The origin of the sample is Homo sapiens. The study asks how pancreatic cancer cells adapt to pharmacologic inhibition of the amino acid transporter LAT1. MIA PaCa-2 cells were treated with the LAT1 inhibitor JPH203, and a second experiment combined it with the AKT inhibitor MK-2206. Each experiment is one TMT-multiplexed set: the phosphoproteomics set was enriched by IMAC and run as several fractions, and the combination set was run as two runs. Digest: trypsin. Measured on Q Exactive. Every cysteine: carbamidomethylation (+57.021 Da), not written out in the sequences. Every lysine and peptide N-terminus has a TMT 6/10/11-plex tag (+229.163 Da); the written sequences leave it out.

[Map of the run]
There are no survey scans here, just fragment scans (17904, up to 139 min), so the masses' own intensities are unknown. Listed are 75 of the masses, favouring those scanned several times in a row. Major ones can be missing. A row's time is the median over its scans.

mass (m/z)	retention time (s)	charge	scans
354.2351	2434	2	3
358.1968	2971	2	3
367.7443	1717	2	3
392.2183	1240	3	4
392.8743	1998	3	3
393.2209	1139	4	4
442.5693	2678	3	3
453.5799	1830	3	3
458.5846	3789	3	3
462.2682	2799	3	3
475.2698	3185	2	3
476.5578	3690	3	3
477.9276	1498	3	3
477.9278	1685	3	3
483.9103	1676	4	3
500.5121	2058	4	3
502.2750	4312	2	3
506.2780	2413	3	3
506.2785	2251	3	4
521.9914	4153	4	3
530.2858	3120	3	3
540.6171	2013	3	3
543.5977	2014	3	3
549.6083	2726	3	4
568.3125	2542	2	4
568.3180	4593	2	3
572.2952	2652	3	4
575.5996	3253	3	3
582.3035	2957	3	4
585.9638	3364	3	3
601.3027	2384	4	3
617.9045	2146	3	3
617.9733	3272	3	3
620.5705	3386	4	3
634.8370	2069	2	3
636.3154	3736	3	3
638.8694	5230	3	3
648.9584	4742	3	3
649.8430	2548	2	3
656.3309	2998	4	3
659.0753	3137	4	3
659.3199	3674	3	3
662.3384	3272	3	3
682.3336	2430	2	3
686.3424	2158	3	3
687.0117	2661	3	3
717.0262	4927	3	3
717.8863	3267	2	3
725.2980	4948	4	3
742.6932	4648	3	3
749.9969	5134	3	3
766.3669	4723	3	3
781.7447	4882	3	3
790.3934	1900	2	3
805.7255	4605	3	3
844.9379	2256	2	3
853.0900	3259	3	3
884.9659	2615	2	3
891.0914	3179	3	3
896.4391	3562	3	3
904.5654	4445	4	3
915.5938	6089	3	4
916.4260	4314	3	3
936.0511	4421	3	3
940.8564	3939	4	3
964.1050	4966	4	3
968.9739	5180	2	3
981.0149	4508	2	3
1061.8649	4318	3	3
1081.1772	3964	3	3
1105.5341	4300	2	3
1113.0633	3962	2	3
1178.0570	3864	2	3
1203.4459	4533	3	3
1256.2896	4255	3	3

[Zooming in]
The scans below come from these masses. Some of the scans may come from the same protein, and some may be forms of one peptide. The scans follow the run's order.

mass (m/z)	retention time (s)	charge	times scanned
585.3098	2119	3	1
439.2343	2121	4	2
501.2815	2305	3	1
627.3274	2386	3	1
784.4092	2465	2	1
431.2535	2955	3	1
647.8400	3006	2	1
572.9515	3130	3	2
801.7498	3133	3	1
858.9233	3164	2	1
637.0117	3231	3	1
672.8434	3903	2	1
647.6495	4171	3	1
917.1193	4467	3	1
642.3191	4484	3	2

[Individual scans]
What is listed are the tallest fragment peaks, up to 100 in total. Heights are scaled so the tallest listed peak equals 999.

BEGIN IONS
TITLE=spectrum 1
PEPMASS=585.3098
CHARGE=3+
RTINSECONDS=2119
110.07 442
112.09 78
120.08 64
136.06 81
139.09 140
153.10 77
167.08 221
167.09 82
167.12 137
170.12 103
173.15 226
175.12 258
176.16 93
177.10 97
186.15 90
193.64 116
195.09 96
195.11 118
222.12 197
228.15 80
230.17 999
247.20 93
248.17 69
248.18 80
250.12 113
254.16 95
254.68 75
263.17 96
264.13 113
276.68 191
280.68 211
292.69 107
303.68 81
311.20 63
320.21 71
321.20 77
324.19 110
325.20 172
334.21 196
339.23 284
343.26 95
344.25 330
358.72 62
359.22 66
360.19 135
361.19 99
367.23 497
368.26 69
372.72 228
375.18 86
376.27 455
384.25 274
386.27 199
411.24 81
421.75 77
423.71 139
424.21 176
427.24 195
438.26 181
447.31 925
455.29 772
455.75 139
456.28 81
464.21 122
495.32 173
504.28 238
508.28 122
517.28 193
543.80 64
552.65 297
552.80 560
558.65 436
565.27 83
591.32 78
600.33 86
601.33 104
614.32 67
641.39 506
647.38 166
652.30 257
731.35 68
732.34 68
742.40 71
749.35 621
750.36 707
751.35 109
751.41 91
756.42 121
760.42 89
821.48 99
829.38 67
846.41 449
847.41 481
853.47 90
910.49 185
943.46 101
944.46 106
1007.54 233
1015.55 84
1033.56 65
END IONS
Suggested sequence: RS[Phospho]PPPGPDGHAK, probability 99%
Source protein: tRNA (guanine-N(7)-)-methyltransferase non-catalytic subunit WDR4 (WDR4, P57081)
Fragment annotation: immonium H = 110.07 | immonium R-NH3 = 112.09 | b1 2+ = 193.64 | b2-H3PO4 2+ = 228.15 | whole tag = 230.17 | b3-H3PO4 2+ = 276.68 | y3 2+ = 292.69 | y4 2+ = 321.20 | b4-H3PO4 2+ = 325.20 | y1 = 376.27 | b1 = 386.27 | y6 2+ = 427.24 | y2 = 447.31 | b2-H3PO4 = 455.29 | y7 2+ = 455.75 | int PPGPD = 464.21 | y8 2+ = 504.28 | b8-H3PO4 2+ = 508.28 | y9-H2O 2+ = 543.80 | parent-H3PO4 3+ = 552.65 | y9 2+ = 552.80 | y10 2+ = 601.33 | y4 = 641.39 | y5 = 756.42 | y6 = 853.47 | y7 = 910.49 | y8 = 1007.54 | b8-H3PO4 = 1015.55

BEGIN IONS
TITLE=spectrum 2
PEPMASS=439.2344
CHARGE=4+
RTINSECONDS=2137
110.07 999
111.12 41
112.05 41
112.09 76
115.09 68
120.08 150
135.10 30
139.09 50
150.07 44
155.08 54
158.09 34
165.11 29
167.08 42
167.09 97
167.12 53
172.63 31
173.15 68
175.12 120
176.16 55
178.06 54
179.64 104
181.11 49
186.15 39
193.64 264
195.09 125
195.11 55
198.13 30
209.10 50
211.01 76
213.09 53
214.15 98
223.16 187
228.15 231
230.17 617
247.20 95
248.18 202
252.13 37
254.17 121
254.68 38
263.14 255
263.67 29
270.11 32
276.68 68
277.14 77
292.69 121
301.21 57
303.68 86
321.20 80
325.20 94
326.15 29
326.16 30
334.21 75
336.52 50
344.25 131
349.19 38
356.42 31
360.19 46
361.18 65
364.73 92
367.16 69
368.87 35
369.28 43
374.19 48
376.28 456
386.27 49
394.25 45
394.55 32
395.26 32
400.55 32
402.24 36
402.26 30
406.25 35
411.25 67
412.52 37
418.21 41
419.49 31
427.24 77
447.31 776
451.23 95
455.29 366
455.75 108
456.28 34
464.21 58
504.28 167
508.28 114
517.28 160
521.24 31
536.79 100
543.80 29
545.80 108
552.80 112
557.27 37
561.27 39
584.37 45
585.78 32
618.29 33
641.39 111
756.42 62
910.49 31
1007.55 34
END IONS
The same neutral mass as scan 1, in a different charge state and at about the same time. Shared peaks include scan 1's y4 2+, y5, y6 2+, y7, y7 2+, y8, y8 2+ and y9 2+.
Suggested sequence: RS[Phospho]PPPGPDGHAK, probability 99%
Source protein: tRNA (guanine-N(7)-)-methyltransferase non-catalytic subunit WDR4 (WDR4, P57081)
Fragment annotation: immonium H = 110.07 | immonium R-NH3 = 112.09 | int PG = 155.08 | int GH-CO = 167.09 | int PP-CO = 167.12 | int HA-CO = 181.11 | b1 2+ = 193.64 | int GH = 195.09 | int PP = 195.11 | int HA = 209.10 | int PD = 213.09 | b2-H3PO4 2+ = 228.15 | whole tag = 230.17 | int PPG = 252.13 | int GPD = 270.11 | b3-H3PO4 2+ = 276.68 | b2 2+ = 277.14 | y3 2+ = 292.69 | y4 2+ = 321.20 | b4-H3PO4 2+ = 325.20 | y8 3+ = 336.52 | int PPPG = 349.19 | int PGPD = 367.16 | y9 3+ = 368.87 | b4 2+ = 374.19 | y1 = 376.28 | b1 = 386.27 | b6-H3PO4 2+ = 402.24 | y6 2+ = 427.24 | y2 = 447.31 | b6 2+ = 451.23 | b2-H3PO4 = 455.29 | y7 2+ = 455.75 | int PPGPD = 464.21 | y8 2+ = 504.28 | b8-H3PO4 2+ = 508.28 | int PPGPDG = 521.24 | b9-H3PO4 2+ = 536.79 | y9-H2O 2+ = 543.80 | y9 2+ = 552.80 | b8 2+ = 557.27 | y3 = 584.37 | b9 2+ = 585.78 | y4 = 641.39 | y5 = 756.42 | y7 = 910.49 | y8 = 1007.55

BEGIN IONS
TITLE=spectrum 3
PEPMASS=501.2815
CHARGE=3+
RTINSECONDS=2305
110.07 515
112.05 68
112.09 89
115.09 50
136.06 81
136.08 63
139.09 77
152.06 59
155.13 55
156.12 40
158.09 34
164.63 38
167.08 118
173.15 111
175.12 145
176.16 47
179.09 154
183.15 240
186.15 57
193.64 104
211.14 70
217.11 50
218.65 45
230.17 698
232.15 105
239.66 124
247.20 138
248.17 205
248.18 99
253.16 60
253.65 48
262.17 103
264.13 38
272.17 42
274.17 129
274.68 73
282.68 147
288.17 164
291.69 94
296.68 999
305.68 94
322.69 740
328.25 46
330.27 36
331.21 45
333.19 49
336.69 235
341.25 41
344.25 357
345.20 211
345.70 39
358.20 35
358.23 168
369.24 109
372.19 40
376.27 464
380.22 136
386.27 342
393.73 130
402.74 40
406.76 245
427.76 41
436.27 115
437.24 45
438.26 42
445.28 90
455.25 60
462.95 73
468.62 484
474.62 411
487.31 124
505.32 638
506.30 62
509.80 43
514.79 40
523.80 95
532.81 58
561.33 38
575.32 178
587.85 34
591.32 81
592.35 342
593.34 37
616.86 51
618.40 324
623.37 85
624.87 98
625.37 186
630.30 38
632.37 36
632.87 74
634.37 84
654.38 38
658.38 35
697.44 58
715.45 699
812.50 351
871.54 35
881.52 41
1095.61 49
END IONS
Suggested sequence: RHS[Phospho]PPIEK, probability 99%
Source protein: mRNA-decapping enzyme 1B (DCP1B, Q8IZD4)
Fragment annotation: immonium H = 110.07 | immonium R-NH3 = 112.09 | int PI-CO = 183.15 | b1 2+ = 193.64 | int PI = 211.14 | whole tag = 230.17 | y2 2+ = 253.16 | b2-NH3 2+ = 253.65 | b2 2+ = 262.17 | b3-H3PO4 2+ = 296.68 | b4-H3PO4 2+ = 345.20 | y4 2+ = 358.23 | y1 = 376.27 | b1 = 386.27 | b5-H3PO4 2+ = 393.73 | y5 2+ = 406.76 | int PPIE = 437.24 | parent-H3PO4 3+ = 468.62 | y2-H2O = 487.31 | y2 = 505.32 | b2-NH3 = 506.30 | y7-H3PO4 2+ = 509.80 | b7-H3PO4 2+ = 514.79 | b3-H3PO4 = 592.35 | y3 = 618.40 | y4-H2O = 697.44 | y4 = 715.45 | y5 = 812.50 | y6-H3PO4 = 881.52

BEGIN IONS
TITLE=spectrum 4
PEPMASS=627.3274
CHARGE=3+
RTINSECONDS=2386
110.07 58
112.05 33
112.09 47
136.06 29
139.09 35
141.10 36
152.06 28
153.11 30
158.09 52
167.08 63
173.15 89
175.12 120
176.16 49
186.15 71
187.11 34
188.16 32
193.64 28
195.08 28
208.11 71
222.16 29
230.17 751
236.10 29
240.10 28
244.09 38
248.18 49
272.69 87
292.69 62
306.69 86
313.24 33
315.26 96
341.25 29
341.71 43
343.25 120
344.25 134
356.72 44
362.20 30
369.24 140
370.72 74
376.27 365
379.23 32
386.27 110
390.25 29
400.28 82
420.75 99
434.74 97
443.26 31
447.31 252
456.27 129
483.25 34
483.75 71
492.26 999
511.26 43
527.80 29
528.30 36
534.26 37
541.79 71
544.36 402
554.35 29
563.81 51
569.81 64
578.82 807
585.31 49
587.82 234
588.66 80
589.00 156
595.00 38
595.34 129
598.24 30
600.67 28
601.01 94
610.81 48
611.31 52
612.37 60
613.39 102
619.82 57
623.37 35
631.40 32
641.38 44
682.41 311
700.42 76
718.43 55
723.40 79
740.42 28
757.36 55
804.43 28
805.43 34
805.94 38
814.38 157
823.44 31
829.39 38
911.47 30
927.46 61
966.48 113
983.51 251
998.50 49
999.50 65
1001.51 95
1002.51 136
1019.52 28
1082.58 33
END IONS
Suggested sequence: RPEQQDVSS[Phospho]PAK, probability 80% / RPEQQDVS[Phospho]SPAK, probability 20%
The site of the modification is ambiguous.
Source protein: Serine/threonine-protein kinase WNK2 (WNK2, Q9Y3S1)
Fragment annotation, assuming the first: immonium R-NH3 = 112.09 | b1 2+ = 193.64 | whole tag = 230.17 | y3 2+ = 272.69 | b3 2+ = 306.69 | b4-NH3 2+ = 362.20 | b4 2+ = 370.72 | y1 = 376.27 | b1 = 386.27 | b5 2+ = 434.74 | y2 = 447.31 | b6-H2O 2+ = 483.25 | b6-NH3 2+ = 483.75 | b6 2+ = 492.26 | b7 2+ = 541.79 | y3 = 544.36 | b8 2+ = 585.31 | b3-NH3 = 595.34 | int PEQQD = 598.24 | b3 = 612.37 | y4-H3PO4 = 613.39 | b9-H3PO4 2+ = 619.82 | y5-H3PO4 = 700.42 | b4-NH3 = 723.40 | b4 = 740.42 | b6-NH3 = 966.48 | b6 = 983.51 | b7 = 1082.58

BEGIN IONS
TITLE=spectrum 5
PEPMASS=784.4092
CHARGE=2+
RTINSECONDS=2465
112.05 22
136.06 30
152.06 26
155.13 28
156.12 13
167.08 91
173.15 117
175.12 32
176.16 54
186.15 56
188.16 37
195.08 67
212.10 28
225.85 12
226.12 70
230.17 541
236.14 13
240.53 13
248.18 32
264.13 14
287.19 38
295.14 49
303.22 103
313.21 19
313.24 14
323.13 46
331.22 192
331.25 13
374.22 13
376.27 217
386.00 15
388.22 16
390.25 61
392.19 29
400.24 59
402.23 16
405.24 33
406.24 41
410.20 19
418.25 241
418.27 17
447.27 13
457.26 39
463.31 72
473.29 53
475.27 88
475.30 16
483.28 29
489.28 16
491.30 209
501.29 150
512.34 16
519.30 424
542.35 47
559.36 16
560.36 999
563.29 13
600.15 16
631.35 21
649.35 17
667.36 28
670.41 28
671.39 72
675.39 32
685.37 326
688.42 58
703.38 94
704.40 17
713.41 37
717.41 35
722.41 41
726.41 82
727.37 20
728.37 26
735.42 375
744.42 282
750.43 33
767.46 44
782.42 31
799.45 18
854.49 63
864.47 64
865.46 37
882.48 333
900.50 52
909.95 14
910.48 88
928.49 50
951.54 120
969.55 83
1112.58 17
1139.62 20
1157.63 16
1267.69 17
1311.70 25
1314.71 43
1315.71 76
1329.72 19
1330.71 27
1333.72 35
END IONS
Suggested sequence: TSTPS[Phospho]PQPSK, probability 98%
Source protein: Structural maintenance of chromosomes protein 5 (SMC5, Q8IY18)
Fragment annotation: int PQ = 226.12 | whole tag = 230.17 | a1 = 303.22 | b1 = 331.22 | y1 = 376.27 | a2 = 390.25 | b2-H2O = 400.24 | int PQPS = 410.20 | b2 = 418.25 | y2 = 463.31 | a3 = 491.30 | b3-H2O = 501.29 | b3 = 519.30 | y3-H2O = 542.35 | y3 = 560.36 | y4-H2O = 670.41 | y4-NH3 = 671.39 | b5-H3PO4 = 685.37 | y4 = 688.42 | parent-H3PO4 2+ = 735.42 | y5-H2O = 767.46 | b6-H3PO4 = 782.42 | y6-H3PO4 = 854.49 | b7-H3PO4 = 910.48 | y7-H3PO4 = 951.54 | y9-H3PO4 = 1139.62

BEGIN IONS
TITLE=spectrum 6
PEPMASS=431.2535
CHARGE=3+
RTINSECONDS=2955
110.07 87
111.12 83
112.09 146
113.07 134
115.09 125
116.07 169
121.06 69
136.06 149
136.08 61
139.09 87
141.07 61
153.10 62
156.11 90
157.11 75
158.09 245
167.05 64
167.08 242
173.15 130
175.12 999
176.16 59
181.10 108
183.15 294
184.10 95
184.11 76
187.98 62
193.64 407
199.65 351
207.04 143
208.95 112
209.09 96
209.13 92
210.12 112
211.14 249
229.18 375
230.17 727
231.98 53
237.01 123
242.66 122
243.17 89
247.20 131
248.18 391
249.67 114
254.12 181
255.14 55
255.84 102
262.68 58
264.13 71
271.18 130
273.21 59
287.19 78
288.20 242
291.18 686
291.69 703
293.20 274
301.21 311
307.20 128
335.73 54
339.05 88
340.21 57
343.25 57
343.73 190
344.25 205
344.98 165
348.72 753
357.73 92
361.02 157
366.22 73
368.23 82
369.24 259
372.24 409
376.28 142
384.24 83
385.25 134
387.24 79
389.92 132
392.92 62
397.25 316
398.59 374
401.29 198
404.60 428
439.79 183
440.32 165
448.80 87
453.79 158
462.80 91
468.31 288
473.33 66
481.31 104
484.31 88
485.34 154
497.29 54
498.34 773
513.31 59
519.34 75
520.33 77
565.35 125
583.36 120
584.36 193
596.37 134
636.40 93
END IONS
Suggested sequence: RVQT[Phospho]PLLR, probability 99%
Source protein: Septin-9 (SEPTIN9, Q9UHD8)
Fragment annotation: immonium R-NH3 = 112.09 | y1-H2O = 157.11 | y1-NH3 = 158.09 | y1 = 175.12 | b1 2+ = 193.64 | whole tag = 230.17 | b2 2+ = 243.17 | y4 2+ = 249.67 | y2-NH3 = 271.18 | y2 = 288.20 | b3 2+ = 307.20 | b4-H3PO4 2+ = 348.72 | b5-H3PO4 2+ = 397.25 | parent-H3PO4 3+ = 398.59 | y3 = 401.29 | b6-H3PO4 2+ = 453.79 | b2-NH3 = 468.31 | y4-NH3 = 481.31 | b2 = 485.34 | y4 = 498.34 | b3-NH3 = 596.37

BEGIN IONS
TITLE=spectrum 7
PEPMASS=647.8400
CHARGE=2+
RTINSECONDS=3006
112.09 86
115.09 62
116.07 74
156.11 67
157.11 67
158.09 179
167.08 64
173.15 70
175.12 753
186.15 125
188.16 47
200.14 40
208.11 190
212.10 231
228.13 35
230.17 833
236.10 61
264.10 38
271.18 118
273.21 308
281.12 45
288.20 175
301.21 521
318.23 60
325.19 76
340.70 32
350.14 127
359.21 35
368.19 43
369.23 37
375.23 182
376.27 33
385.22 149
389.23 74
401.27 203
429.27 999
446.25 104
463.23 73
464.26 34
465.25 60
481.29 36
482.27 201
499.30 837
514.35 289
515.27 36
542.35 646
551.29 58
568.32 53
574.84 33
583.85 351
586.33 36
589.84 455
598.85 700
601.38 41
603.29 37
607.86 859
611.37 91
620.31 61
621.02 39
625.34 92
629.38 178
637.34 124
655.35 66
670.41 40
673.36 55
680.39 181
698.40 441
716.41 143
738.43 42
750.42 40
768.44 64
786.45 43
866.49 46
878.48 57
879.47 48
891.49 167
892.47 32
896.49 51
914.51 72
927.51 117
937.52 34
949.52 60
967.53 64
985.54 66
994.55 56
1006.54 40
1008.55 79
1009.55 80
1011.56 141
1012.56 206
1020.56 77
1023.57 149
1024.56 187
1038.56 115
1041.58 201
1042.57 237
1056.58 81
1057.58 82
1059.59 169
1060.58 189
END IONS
Suggested sequence: AQISS[Phospho]PNLR, probability 98%
Source protein: SH3 and PX domain-containing protein 2A (SH3PXD2A, Q5TCZ1)
Fragment annotation: immonium R-NH3 = 112.09 | y1-H2O = 157.11 | y1-NH3 = 158.09 | y1 = 175.12 | int NL-CO = 200.14 | int PN = 212.10 | int NL = 228.13 | whole tag = 230.17 | y2-NH3 = 271.18 | a1 = 273.21 | y2 = 288.20 | b1 = 301.21 | int PNL = 325.19 | y3-NH3 = 385.22 | a2 = 401.27 | b2 = 429.27 | y4-H2O = 481.29 | y4-NH3 = 482.27 | y4 = 499.30 | a3 = 514.35 | b3 = 542.35 | y5-H3PO4 = 568.32 | parent-H3PO4 2+ = 598.85 | a4 = 601.38 | b4-H2O = 611.37 | b4 = 629.38 | y6-H3PO4 = 655.35 | b5-H3PO4 = 698.40 | y7-H3PO4 = 768.44 | y8-H3PO4 = 896.49

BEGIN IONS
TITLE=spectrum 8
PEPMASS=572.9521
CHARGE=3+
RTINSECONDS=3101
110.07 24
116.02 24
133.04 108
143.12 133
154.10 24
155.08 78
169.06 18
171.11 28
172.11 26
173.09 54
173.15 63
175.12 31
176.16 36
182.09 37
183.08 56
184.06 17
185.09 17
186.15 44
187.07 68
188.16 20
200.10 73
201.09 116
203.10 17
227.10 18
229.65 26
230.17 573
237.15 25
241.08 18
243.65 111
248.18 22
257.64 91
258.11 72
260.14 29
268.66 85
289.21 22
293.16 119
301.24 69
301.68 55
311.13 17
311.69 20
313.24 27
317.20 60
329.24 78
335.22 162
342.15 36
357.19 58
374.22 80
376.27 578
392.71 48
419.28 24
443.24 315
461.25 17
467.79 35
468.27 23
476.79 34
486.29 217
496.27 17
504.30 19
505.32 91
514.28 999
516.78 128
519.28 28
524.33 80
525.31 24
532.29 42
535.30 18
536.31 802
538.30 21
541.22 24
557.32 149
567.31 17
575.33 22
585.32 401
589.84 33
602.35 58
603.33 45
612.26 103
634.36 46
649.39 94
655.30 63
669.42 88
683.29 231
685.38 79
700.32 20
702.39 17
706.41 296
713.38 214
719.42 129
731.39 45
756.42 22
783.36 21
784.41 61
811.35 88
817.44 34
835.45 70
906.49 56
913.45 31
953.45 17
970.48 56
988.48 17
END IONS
Suggested sequence: SGS[Phospho]AAQAEGLCK, probability 99%
Source protein: Dol-P-Man:Man(5)GlcNAc(2)-PP-Dol alpha-1,3-mannosyltransferase (ALG3, Q92685)
Fragment annotation: immonium C(cam) = 133.04 | int GL-CO = 143.12 | int EG-H2O = 169.06 | int GL = 171.11 | int AQ-CO = 172.11 | int AE-CO = 173.09 | int AE-H2O = 183.08 | int EG = 187.07 | int AQ = 200.10 | int AE = 201.09 | whole tag = 230.17 | int AEG = 258.11 | y2-NH3 2+ = 260.14 | y2 2+ = 268.66 | a1 = 289.21 | b1 = 317.20 | b2 = 374.22 | y1 = 376.27 | b3-H3PO4 = 443.24 | b4-H3PO4 = 514.28 | y2-NH3 = 519.28 | y2 = 536.31 | b3 = 541.22 | b5-H3PO4 = 585.32 | b4 = 612.26 | y3 = 649.39 | a5 = 655.30 | b5 = 683.29 | y4 = 706.41 | b6-H3PO4 = 713.38 | a6 = 783.36 | b7-H3PO4 = 784.41 | b6 = 811.35 | y5-H2O = 817.44 | y5 = 835.45 | y6 = 906.49 | b8-H3PO4 = 913.45 | b9-H3PO4 = 970.48

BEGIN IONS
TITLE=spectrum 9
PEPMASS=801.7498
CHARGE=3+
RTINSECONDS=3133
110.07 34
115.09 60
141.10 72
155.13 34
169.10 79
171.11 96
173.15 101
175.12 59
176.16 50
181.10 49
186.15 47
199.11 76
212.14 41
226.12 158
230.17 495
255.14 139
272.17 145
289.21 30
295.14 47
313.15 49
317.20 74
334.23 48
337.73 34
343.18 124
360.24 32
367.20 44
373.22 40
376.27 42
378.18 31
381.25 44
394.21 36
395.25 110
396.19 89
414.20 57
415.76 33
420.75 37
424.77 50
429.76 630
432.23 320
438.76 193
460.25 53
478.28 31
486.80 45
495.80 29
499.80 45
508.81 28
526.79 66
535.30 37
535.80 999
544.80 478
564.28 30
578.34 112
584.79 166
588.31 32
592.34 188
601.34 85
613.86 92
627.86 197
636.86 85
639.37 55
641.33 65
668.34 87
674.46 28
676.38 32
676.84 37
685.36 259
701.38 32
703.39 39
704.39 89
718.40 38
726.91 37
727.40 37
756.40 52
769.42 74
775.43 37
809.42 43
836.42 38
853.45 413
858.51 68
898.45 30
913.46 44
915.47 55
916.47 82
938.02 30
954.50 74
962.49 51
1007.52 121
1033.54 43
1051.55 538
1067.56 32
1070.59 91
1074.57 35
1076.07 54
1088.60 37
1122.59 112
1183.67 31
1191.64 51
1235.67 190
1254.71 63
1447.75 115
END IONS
Suggested sequence: SDKS[Phospho]PDLAPTPAPQSTPR, probability 99%
Source protein: Eukaryotic translation initiation factor 2A (EIF2A, Q9BY44)
Fragment annotation: int AP-CO = 141.10 | int AP = 169.10 | int PT-CO = 171.11 | y1 = 175.12 | int PT-H2O = 181.10 | int PT = 199.11 | int PQ = 226.12 | whole tag = 230.17 | y2-NH3 = 255.14 | y2 = 272.17 | a1 = 289.21 | int PQS-H2O = 295.14 | int PQS = 313.15 | b1 = 317.20 | y6 2+ = 343.18 | int APTP = 367.20 | y3 = 373.22 | int PAPQ = 394.21 | b3 2+ = 395.25 | int PQST = 414.20 | b4-H3PO4 2+ = 429.76 | b2 = 432.23 | y4 = 460.25 | b5-H3PO4 2+ = 478.28 | b6-H3PO4 2+ = 535.80 | b6 2+ = 584.79 | y5 = 588.31 | b7-H3PO4 2+ = 592.34 | b8-H3PO4 2+ = 627.86 | b7 2+ = 641.33 | y6-NH3 = 668.34 | b9-H3PO4 2+ = 676.38 | b8 2+ = 676.84 | y6 = 685.36 | b10-H3PO4 2+ = 726.91 | b10-H3PO4 2+ M+1 = 727.40 | y7 = 756.40 | y8-NH3 = 836.42 | y8 = 853.45 | b4-H3PO4 = 858.51 | y9 = 954.50 | y10-H2O = 1033.54 | y10 = 1051.55 | b6-H3PO4 = 1070.59 | y11 = 1122.59 | b7-H3PO4 = 1183.67 | y12 = 1235.67 | b8-H3PO4 = 1254.71 | y14 = 1447.75

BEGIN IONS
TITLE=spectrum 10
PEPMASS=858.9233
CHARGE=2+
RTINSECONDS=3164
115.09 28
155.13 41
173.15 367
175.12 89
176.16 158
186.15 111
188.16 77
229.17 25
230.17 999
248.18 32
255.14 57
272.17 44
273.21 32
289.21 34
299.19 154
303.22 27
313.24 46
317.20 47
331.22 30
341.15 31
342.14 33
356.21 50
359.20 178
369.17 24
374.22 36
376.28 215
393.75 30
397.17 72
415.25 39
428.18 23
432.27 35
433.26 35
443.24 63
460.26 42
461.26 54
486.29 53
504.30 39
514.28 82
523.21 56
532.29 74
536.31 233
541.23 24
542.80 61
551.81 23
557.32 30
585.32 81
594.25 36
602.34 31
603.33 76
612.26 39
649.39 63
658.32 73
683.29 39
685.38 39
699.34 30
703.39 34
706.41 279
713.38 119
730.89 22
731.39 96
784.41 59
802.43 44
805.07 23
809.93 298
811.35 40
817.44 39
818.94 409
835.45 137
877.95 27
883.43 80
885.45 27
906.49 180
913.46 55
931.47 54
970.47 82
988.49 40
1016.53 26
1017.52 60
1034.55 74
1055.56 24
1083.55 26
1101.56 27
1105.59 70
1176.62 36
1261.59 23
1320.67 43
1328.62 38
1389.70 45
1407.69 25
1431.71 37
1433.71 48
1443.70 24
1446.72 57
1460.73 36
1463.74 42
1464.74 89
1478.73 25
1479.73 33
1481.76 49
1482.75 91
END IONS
The same neutral mass as scan 8, at another charge. A modification may sit on another residue here, which would move the fragments between the two sites. The peaks in common include that scan's b5, b6, y1, y2, y3, y4, y5 and y6.
Suggested sequence: S[Phospho]GSAAQAEGLCK, probability 98%
Source protein: Dol-P-Man:Man(5)GlcNAc(2)-PP-Dol alpha-1,3-mannosyltransferase (ALG3, Q92685)
Fragment annotation: whole tag = 230.17 | b2-H3PO4 = 356.21 | a1 = 369.17 | y1 = 376.28 | b1 = 397.17 | b3-H3PO4 = 443.24 | b4-H3PO4 = 514.28 | b3-H2O = 523.21 | y2 = 536.31 | b5-H3PO4 = 585.32 | b4-H2O = 594.25 | b4 = 612.26 | y3 = 649.39 | b5 = 683.29 | y4 = 706.41 | b6-H3PO4 = 713.38 | b7-H3PO4 = 784.41 | parent-H3PO4 2+ = 809.93 | b6 = 811.35 | y5-H2O = 817.44 | y5 = 835.45 | y6 = 906.49 | b8-H3PO4 = 913.46 | b9-H3PO4 = 970.47 | y7-H2O = 1016.53 | y7-NH3 = 1017.52 | y7 = 1034.55 | b10-H3PO4 = 1083.55 | y8 = 1105.59 | y9 = 1176.62 | y11 = 1320.67

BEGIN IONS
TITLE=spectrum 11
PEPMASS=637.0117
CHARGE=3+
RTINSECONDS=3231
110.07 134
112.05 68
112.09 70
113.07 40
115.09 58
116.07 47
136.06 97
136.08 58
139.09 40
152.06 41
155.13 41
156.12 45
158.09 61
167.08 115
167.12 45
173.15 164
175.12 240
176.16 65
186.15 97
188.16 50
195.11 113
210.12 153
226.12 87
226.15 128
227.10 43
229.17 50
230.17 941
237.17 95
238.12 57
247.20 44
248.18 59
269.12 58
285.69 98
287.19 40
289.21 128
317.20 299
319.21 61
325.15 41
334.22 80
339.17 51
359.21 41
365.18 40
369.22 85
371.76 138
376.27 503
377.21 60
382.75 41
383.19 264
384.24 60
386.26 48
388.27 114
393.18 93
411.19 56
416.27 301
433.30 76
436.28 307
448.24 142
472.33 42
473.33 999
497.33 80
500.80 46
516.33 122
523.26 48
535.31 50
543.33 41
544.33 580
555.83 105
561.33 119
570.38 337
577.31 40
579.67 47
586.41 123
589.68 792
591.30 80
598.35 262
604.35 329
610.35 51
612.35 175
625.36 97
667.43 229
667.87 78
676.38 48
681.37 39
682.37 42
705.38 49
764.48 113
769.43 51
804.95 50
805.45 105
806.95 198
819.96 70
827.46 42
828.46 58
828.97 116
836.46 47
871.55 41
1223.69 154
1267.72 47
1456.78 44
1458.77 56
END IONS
Suggested sequence: SVQPTS[Phospho]EERIPK, probability 90% / SVQPT[Phospho]SEERIPK, probability 10%
The site of the modification is ambiguous.
Source protein: Septin-9 (SEPTIN9, Q9UHD8)
Fragment annotation, assuming the first: immonium R-NH3 = 112.09 | whole tag = 230.17 | y2 2+ = 237.17 | a1 = 289.21 | b1 = 317.20 | y4 2+ = 371.76 | y1 = 376.27 | a2 = 388.27 | b2 = 416.27 | y5 2+ = 436.28 | y2 = 473.33 | y6 2+ = 500.80 | a3 = 516.33 | y7-H3PO4 2+ = 535.31 | b3 = 544.33 | y3 = 586.41 | parent-H3PO4 3+ = 604.35 | y5 = 871.55 | y9-H3PO4 = 1267.72

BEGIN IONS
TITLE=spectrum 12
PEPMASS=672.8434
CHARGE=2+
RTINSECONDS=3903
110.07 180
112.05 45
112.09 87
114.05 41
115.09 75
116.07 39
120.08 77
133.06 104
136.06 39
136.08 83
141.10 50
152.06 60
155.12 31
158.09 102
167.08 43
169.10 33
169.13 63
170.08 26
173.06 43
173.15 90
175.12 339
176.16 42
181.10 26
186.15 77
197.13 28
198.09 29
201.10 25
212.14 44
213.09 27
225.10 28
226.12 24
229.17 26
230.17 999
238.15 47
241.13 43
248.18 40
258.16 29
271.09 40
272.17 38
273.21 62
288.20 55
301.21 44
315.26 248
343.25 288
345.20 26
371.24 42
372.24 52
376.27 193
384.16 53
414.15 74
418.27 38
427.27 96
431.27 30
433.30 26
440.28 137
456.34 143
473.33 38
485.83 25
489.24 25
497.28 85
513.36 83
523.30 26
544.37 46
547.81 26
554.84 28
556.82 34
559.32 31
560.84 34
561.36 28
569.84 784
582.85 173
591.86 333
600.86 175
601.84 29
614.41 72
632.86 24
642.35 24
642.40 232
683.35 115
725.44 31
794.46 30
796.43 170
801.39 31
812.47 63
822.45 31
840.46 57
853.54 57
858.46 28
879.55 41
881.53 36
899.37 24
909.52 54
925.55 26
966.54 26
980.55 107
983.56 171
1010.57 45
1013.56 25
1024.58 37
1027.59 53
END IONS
Suggested sequence: ILGETS[Phospho]LM[Oxidation]R, probability 60% / ILGET[Phospho]SLM[Oxidation]R, probability 40%
The site of the modification is ambiguous.
Source protein: Serine/threonine-protein kinase Chk2 (CHEK2, O96017)
Fragment annotation, assuming the first: immonium R-NH3 = 112.09 | y1-NH3 = 158.09 | y1 = 175.12 | whole tag = 230.17 | y2-CH4SO = 258.16 | a1 = 315.26 | b1 = 343.25 | y3-CH4SO = 371.24 | b2 = 456.34 | b3 = 513.36 | a4 = 614.41 | b4 = 642.40 | b5-H2O = 725.44 | b6-H3PO4 = 812.47 | b7-H3PO4 = 925.55

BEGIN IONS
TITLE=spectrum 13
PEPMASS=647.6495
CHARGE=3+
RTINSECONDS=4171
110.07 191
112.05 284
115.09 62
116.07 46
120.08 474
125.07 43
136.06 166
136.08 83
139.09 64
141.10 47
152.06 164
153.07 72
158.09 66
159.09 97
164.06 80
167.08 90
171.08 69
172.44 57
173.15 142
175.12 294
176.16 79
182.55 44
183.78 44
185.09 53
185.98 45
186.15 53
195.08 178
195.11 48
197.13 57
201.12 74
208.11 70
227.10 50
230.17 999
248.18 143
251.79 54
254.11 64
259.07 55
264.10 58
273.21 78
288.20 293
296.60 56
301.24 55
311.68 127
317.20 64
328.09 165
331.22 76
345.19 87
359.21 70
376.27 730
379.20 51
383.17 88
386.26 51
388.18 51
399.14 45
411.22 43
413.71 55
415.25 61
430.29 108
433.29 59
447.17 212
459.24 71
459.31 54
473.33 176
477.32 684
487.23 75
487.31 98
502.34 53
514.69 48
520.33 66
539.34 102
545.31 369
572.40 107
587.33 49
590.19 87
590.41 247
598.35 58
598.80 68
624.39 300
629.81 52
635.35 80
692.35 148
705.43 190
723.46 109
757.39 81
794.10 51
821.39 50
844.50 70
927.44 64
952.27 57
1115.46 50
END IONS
Suggested sequence: TVDM[Oxidation]ES[Phospho]TEVFTK, probability 60% / TVDM[Oxidation]EST[Phospho]EVFTK, probability 40%
The site of the modification is ambiguous.
Source protein: Alpha-S2-casein (CSN1S2, P02663, Bos taurus), a common contaminant
Fragment annotation, assuming the first: immonium F = 120.08 | whole tag = 230.17 | b1 = 331.22 | y1 = 376.27 | b2 = 430.29 | y2-H2O = 459.31 | y2 = 477.32 | b3 = 545.31 | y3 = 624.39 | b4 = 692.35 | y4 = 723.46 | b5-CH4SO = 757.39 | b5 = 821.39

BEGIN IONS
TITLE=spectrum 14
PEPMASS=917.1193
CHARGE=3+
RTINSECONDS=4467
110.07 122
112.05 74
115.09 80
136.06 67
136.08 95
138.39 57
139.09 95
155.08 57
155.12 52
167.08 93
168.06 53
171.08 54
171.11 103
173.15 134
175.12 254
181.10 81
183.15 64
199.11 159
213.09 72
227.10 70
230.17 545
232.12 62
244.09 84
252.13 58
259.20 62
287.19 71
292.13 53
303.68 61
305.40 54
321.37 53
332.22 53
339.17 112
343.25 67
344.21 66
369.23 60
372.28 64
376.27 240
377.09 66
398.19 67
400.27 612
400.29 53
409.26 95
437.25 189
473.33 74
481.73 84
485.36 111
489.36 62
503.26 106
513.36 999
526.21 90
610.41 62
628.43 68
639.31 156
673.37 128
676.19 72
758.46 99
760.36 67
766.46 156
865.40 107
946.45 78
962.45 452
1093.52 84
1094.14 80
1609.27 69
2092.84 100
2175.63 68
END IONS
Suggested sequence: GLIPSS[Phospho]PQNEPTASVPPESDVYR, probability 55% / GLIPS[Phospho]SPQNEPTASVPPESDVYR, probability 25% / something else, probability 20%
The site of the modification is ambiguous.
Source protein: Isoform 2 of PDZ and LIM domain protein 3 (PDLIM3, Q53GG5-2)
Fragment annotation, assuming the first: immonium Y = 136.08 | int PT-CO = 171.11 | y1 = 175.12 | int PT-H2O = 181.10 | int PT = 199.11 | int EP = 227.10 | whole tag = 230.17 | int NE = 244.09 | a1 = 259.20 | b1 = 287.19 | a2 = 372.28 | b2 = 400.27 | y3 = 437.25 | y8 2+ = 481.73 | a3 = 485.36 | b3 = 513.36 | int PPESD = 526.21 | b4 = 610.41 | y5 = 639.31 | b6-H3PO4 = 766.46 | y7 = 865.40 | y8 = 962.45

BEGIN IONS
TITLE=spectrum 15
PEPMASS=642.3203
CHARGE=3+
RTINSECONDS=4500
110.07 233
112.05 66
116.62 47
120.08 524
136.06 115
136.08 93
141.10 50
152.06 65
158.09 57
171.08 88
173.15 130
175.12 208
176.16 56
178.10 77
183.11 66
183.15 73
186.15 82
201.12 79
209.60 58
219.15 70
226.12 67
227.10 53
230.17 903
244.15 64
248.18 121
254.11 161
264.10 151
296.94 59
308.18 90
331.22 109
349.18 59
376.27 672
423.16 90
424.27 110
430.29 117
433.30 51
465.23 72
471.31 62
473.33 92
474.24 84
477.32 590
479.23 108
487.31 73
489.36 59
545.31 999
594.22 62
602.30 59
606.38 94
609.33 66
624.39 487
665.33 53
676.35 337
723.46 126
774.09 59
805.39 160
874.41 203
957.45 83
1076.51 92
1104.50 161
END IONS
Suggested sequence: TVDMES[Phospho]TEVFTK, probability 80% / TVDMEST[Phospho]EVFTK, probability 20%
The site of the modification is ambiguous.
Source protein: Alpha-S2-casein (CSN1S2, P02663, Bos taurus), a common contaminant
Fragment annotation, assuming the first: immonium F = 120.08 | whole tag = 230.17 | b1 = 331.22 | y1 = 376.27 | b2 = 430.29 | y2 = 477.32 | b3 = 545.31 | y3-H2O = 606.38 | y3 = 624.39 | b4 = 676.35 | y4 = 723.46 | b5 = 805.39 | b6-H3PO4 = 874.41 | b8-H3PO4 = 1104.50

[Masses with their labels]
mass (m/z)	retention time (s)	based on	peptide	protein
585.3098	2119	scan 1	RS[Phospho]PPPGPDGHAK	WDR4
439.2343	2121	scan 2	RS[Phospho]PPPGPDGHAK	WDR4
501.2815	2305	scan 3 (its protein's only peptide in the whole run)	RHS[Phospho]PPIEK	DCP1B (rests on one peptide)
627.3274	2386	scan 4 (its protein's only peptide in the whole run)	RPEQQDVSS[Phospho]PAK (site uncertain)	WNK2 (rests on one peptide)
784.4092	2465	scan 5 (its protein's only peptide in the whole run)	TSTPS[Phospho]PQPSK	SMC5 (rests on one peptide)
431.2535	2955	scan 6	RVQT[Phospho]PLLR	SEPTIN9
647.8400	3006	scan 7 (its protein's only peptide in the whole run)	AQISS[Phospho]PNLR	SH3PXD2A (rests on one peptide)
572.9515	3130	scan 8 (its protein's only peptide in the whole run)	SGS[Phospho]AAQAEGLCK	ALG3 (rests on one peptide)
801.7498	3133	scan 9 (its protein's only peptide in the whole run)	SDKS[Phospho]PDLAPTPAPQSTPR	EIF2A (rests on one peptide)
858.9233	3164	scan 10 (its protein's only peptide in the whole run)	S[Phospho]GSAAQAEGLCK	ALG3 (rests on one peptide)
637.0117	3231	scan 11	SVQPTS[Phospho]EERIPK (site uncertain)	SEPTIN9
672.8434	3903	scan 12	ILGETS[Phospho]LM[Oxidation]R (site uncertain)	CHEK2
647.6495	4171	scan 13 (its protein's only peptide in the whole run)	TVDM[Oxidation]ES[Phospho]TEVFTK (site uncertain)	CSN1S2 of Bos taurus, a contaminant (rests on one peptide)
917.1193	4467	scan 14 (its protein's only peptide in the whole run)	GLIPSS[Phospho]PQNEPTASVPPESDVYR (site uncertain)	PDLIM3 (rests on one peptide)
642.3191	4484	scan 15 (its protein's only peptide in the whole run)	TVDMES[Phospho]TEVFTK (site uncertain)	CSN1S2 of Bos taurus, a contaminant (rests on one peptide)

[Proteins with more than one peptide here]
- Scans 6 and 11: 2 peptides of Septin-9 (SEPTIN9, Q9UHD8). These scans cover residues 46-53 and 327-338 of its 586 residues.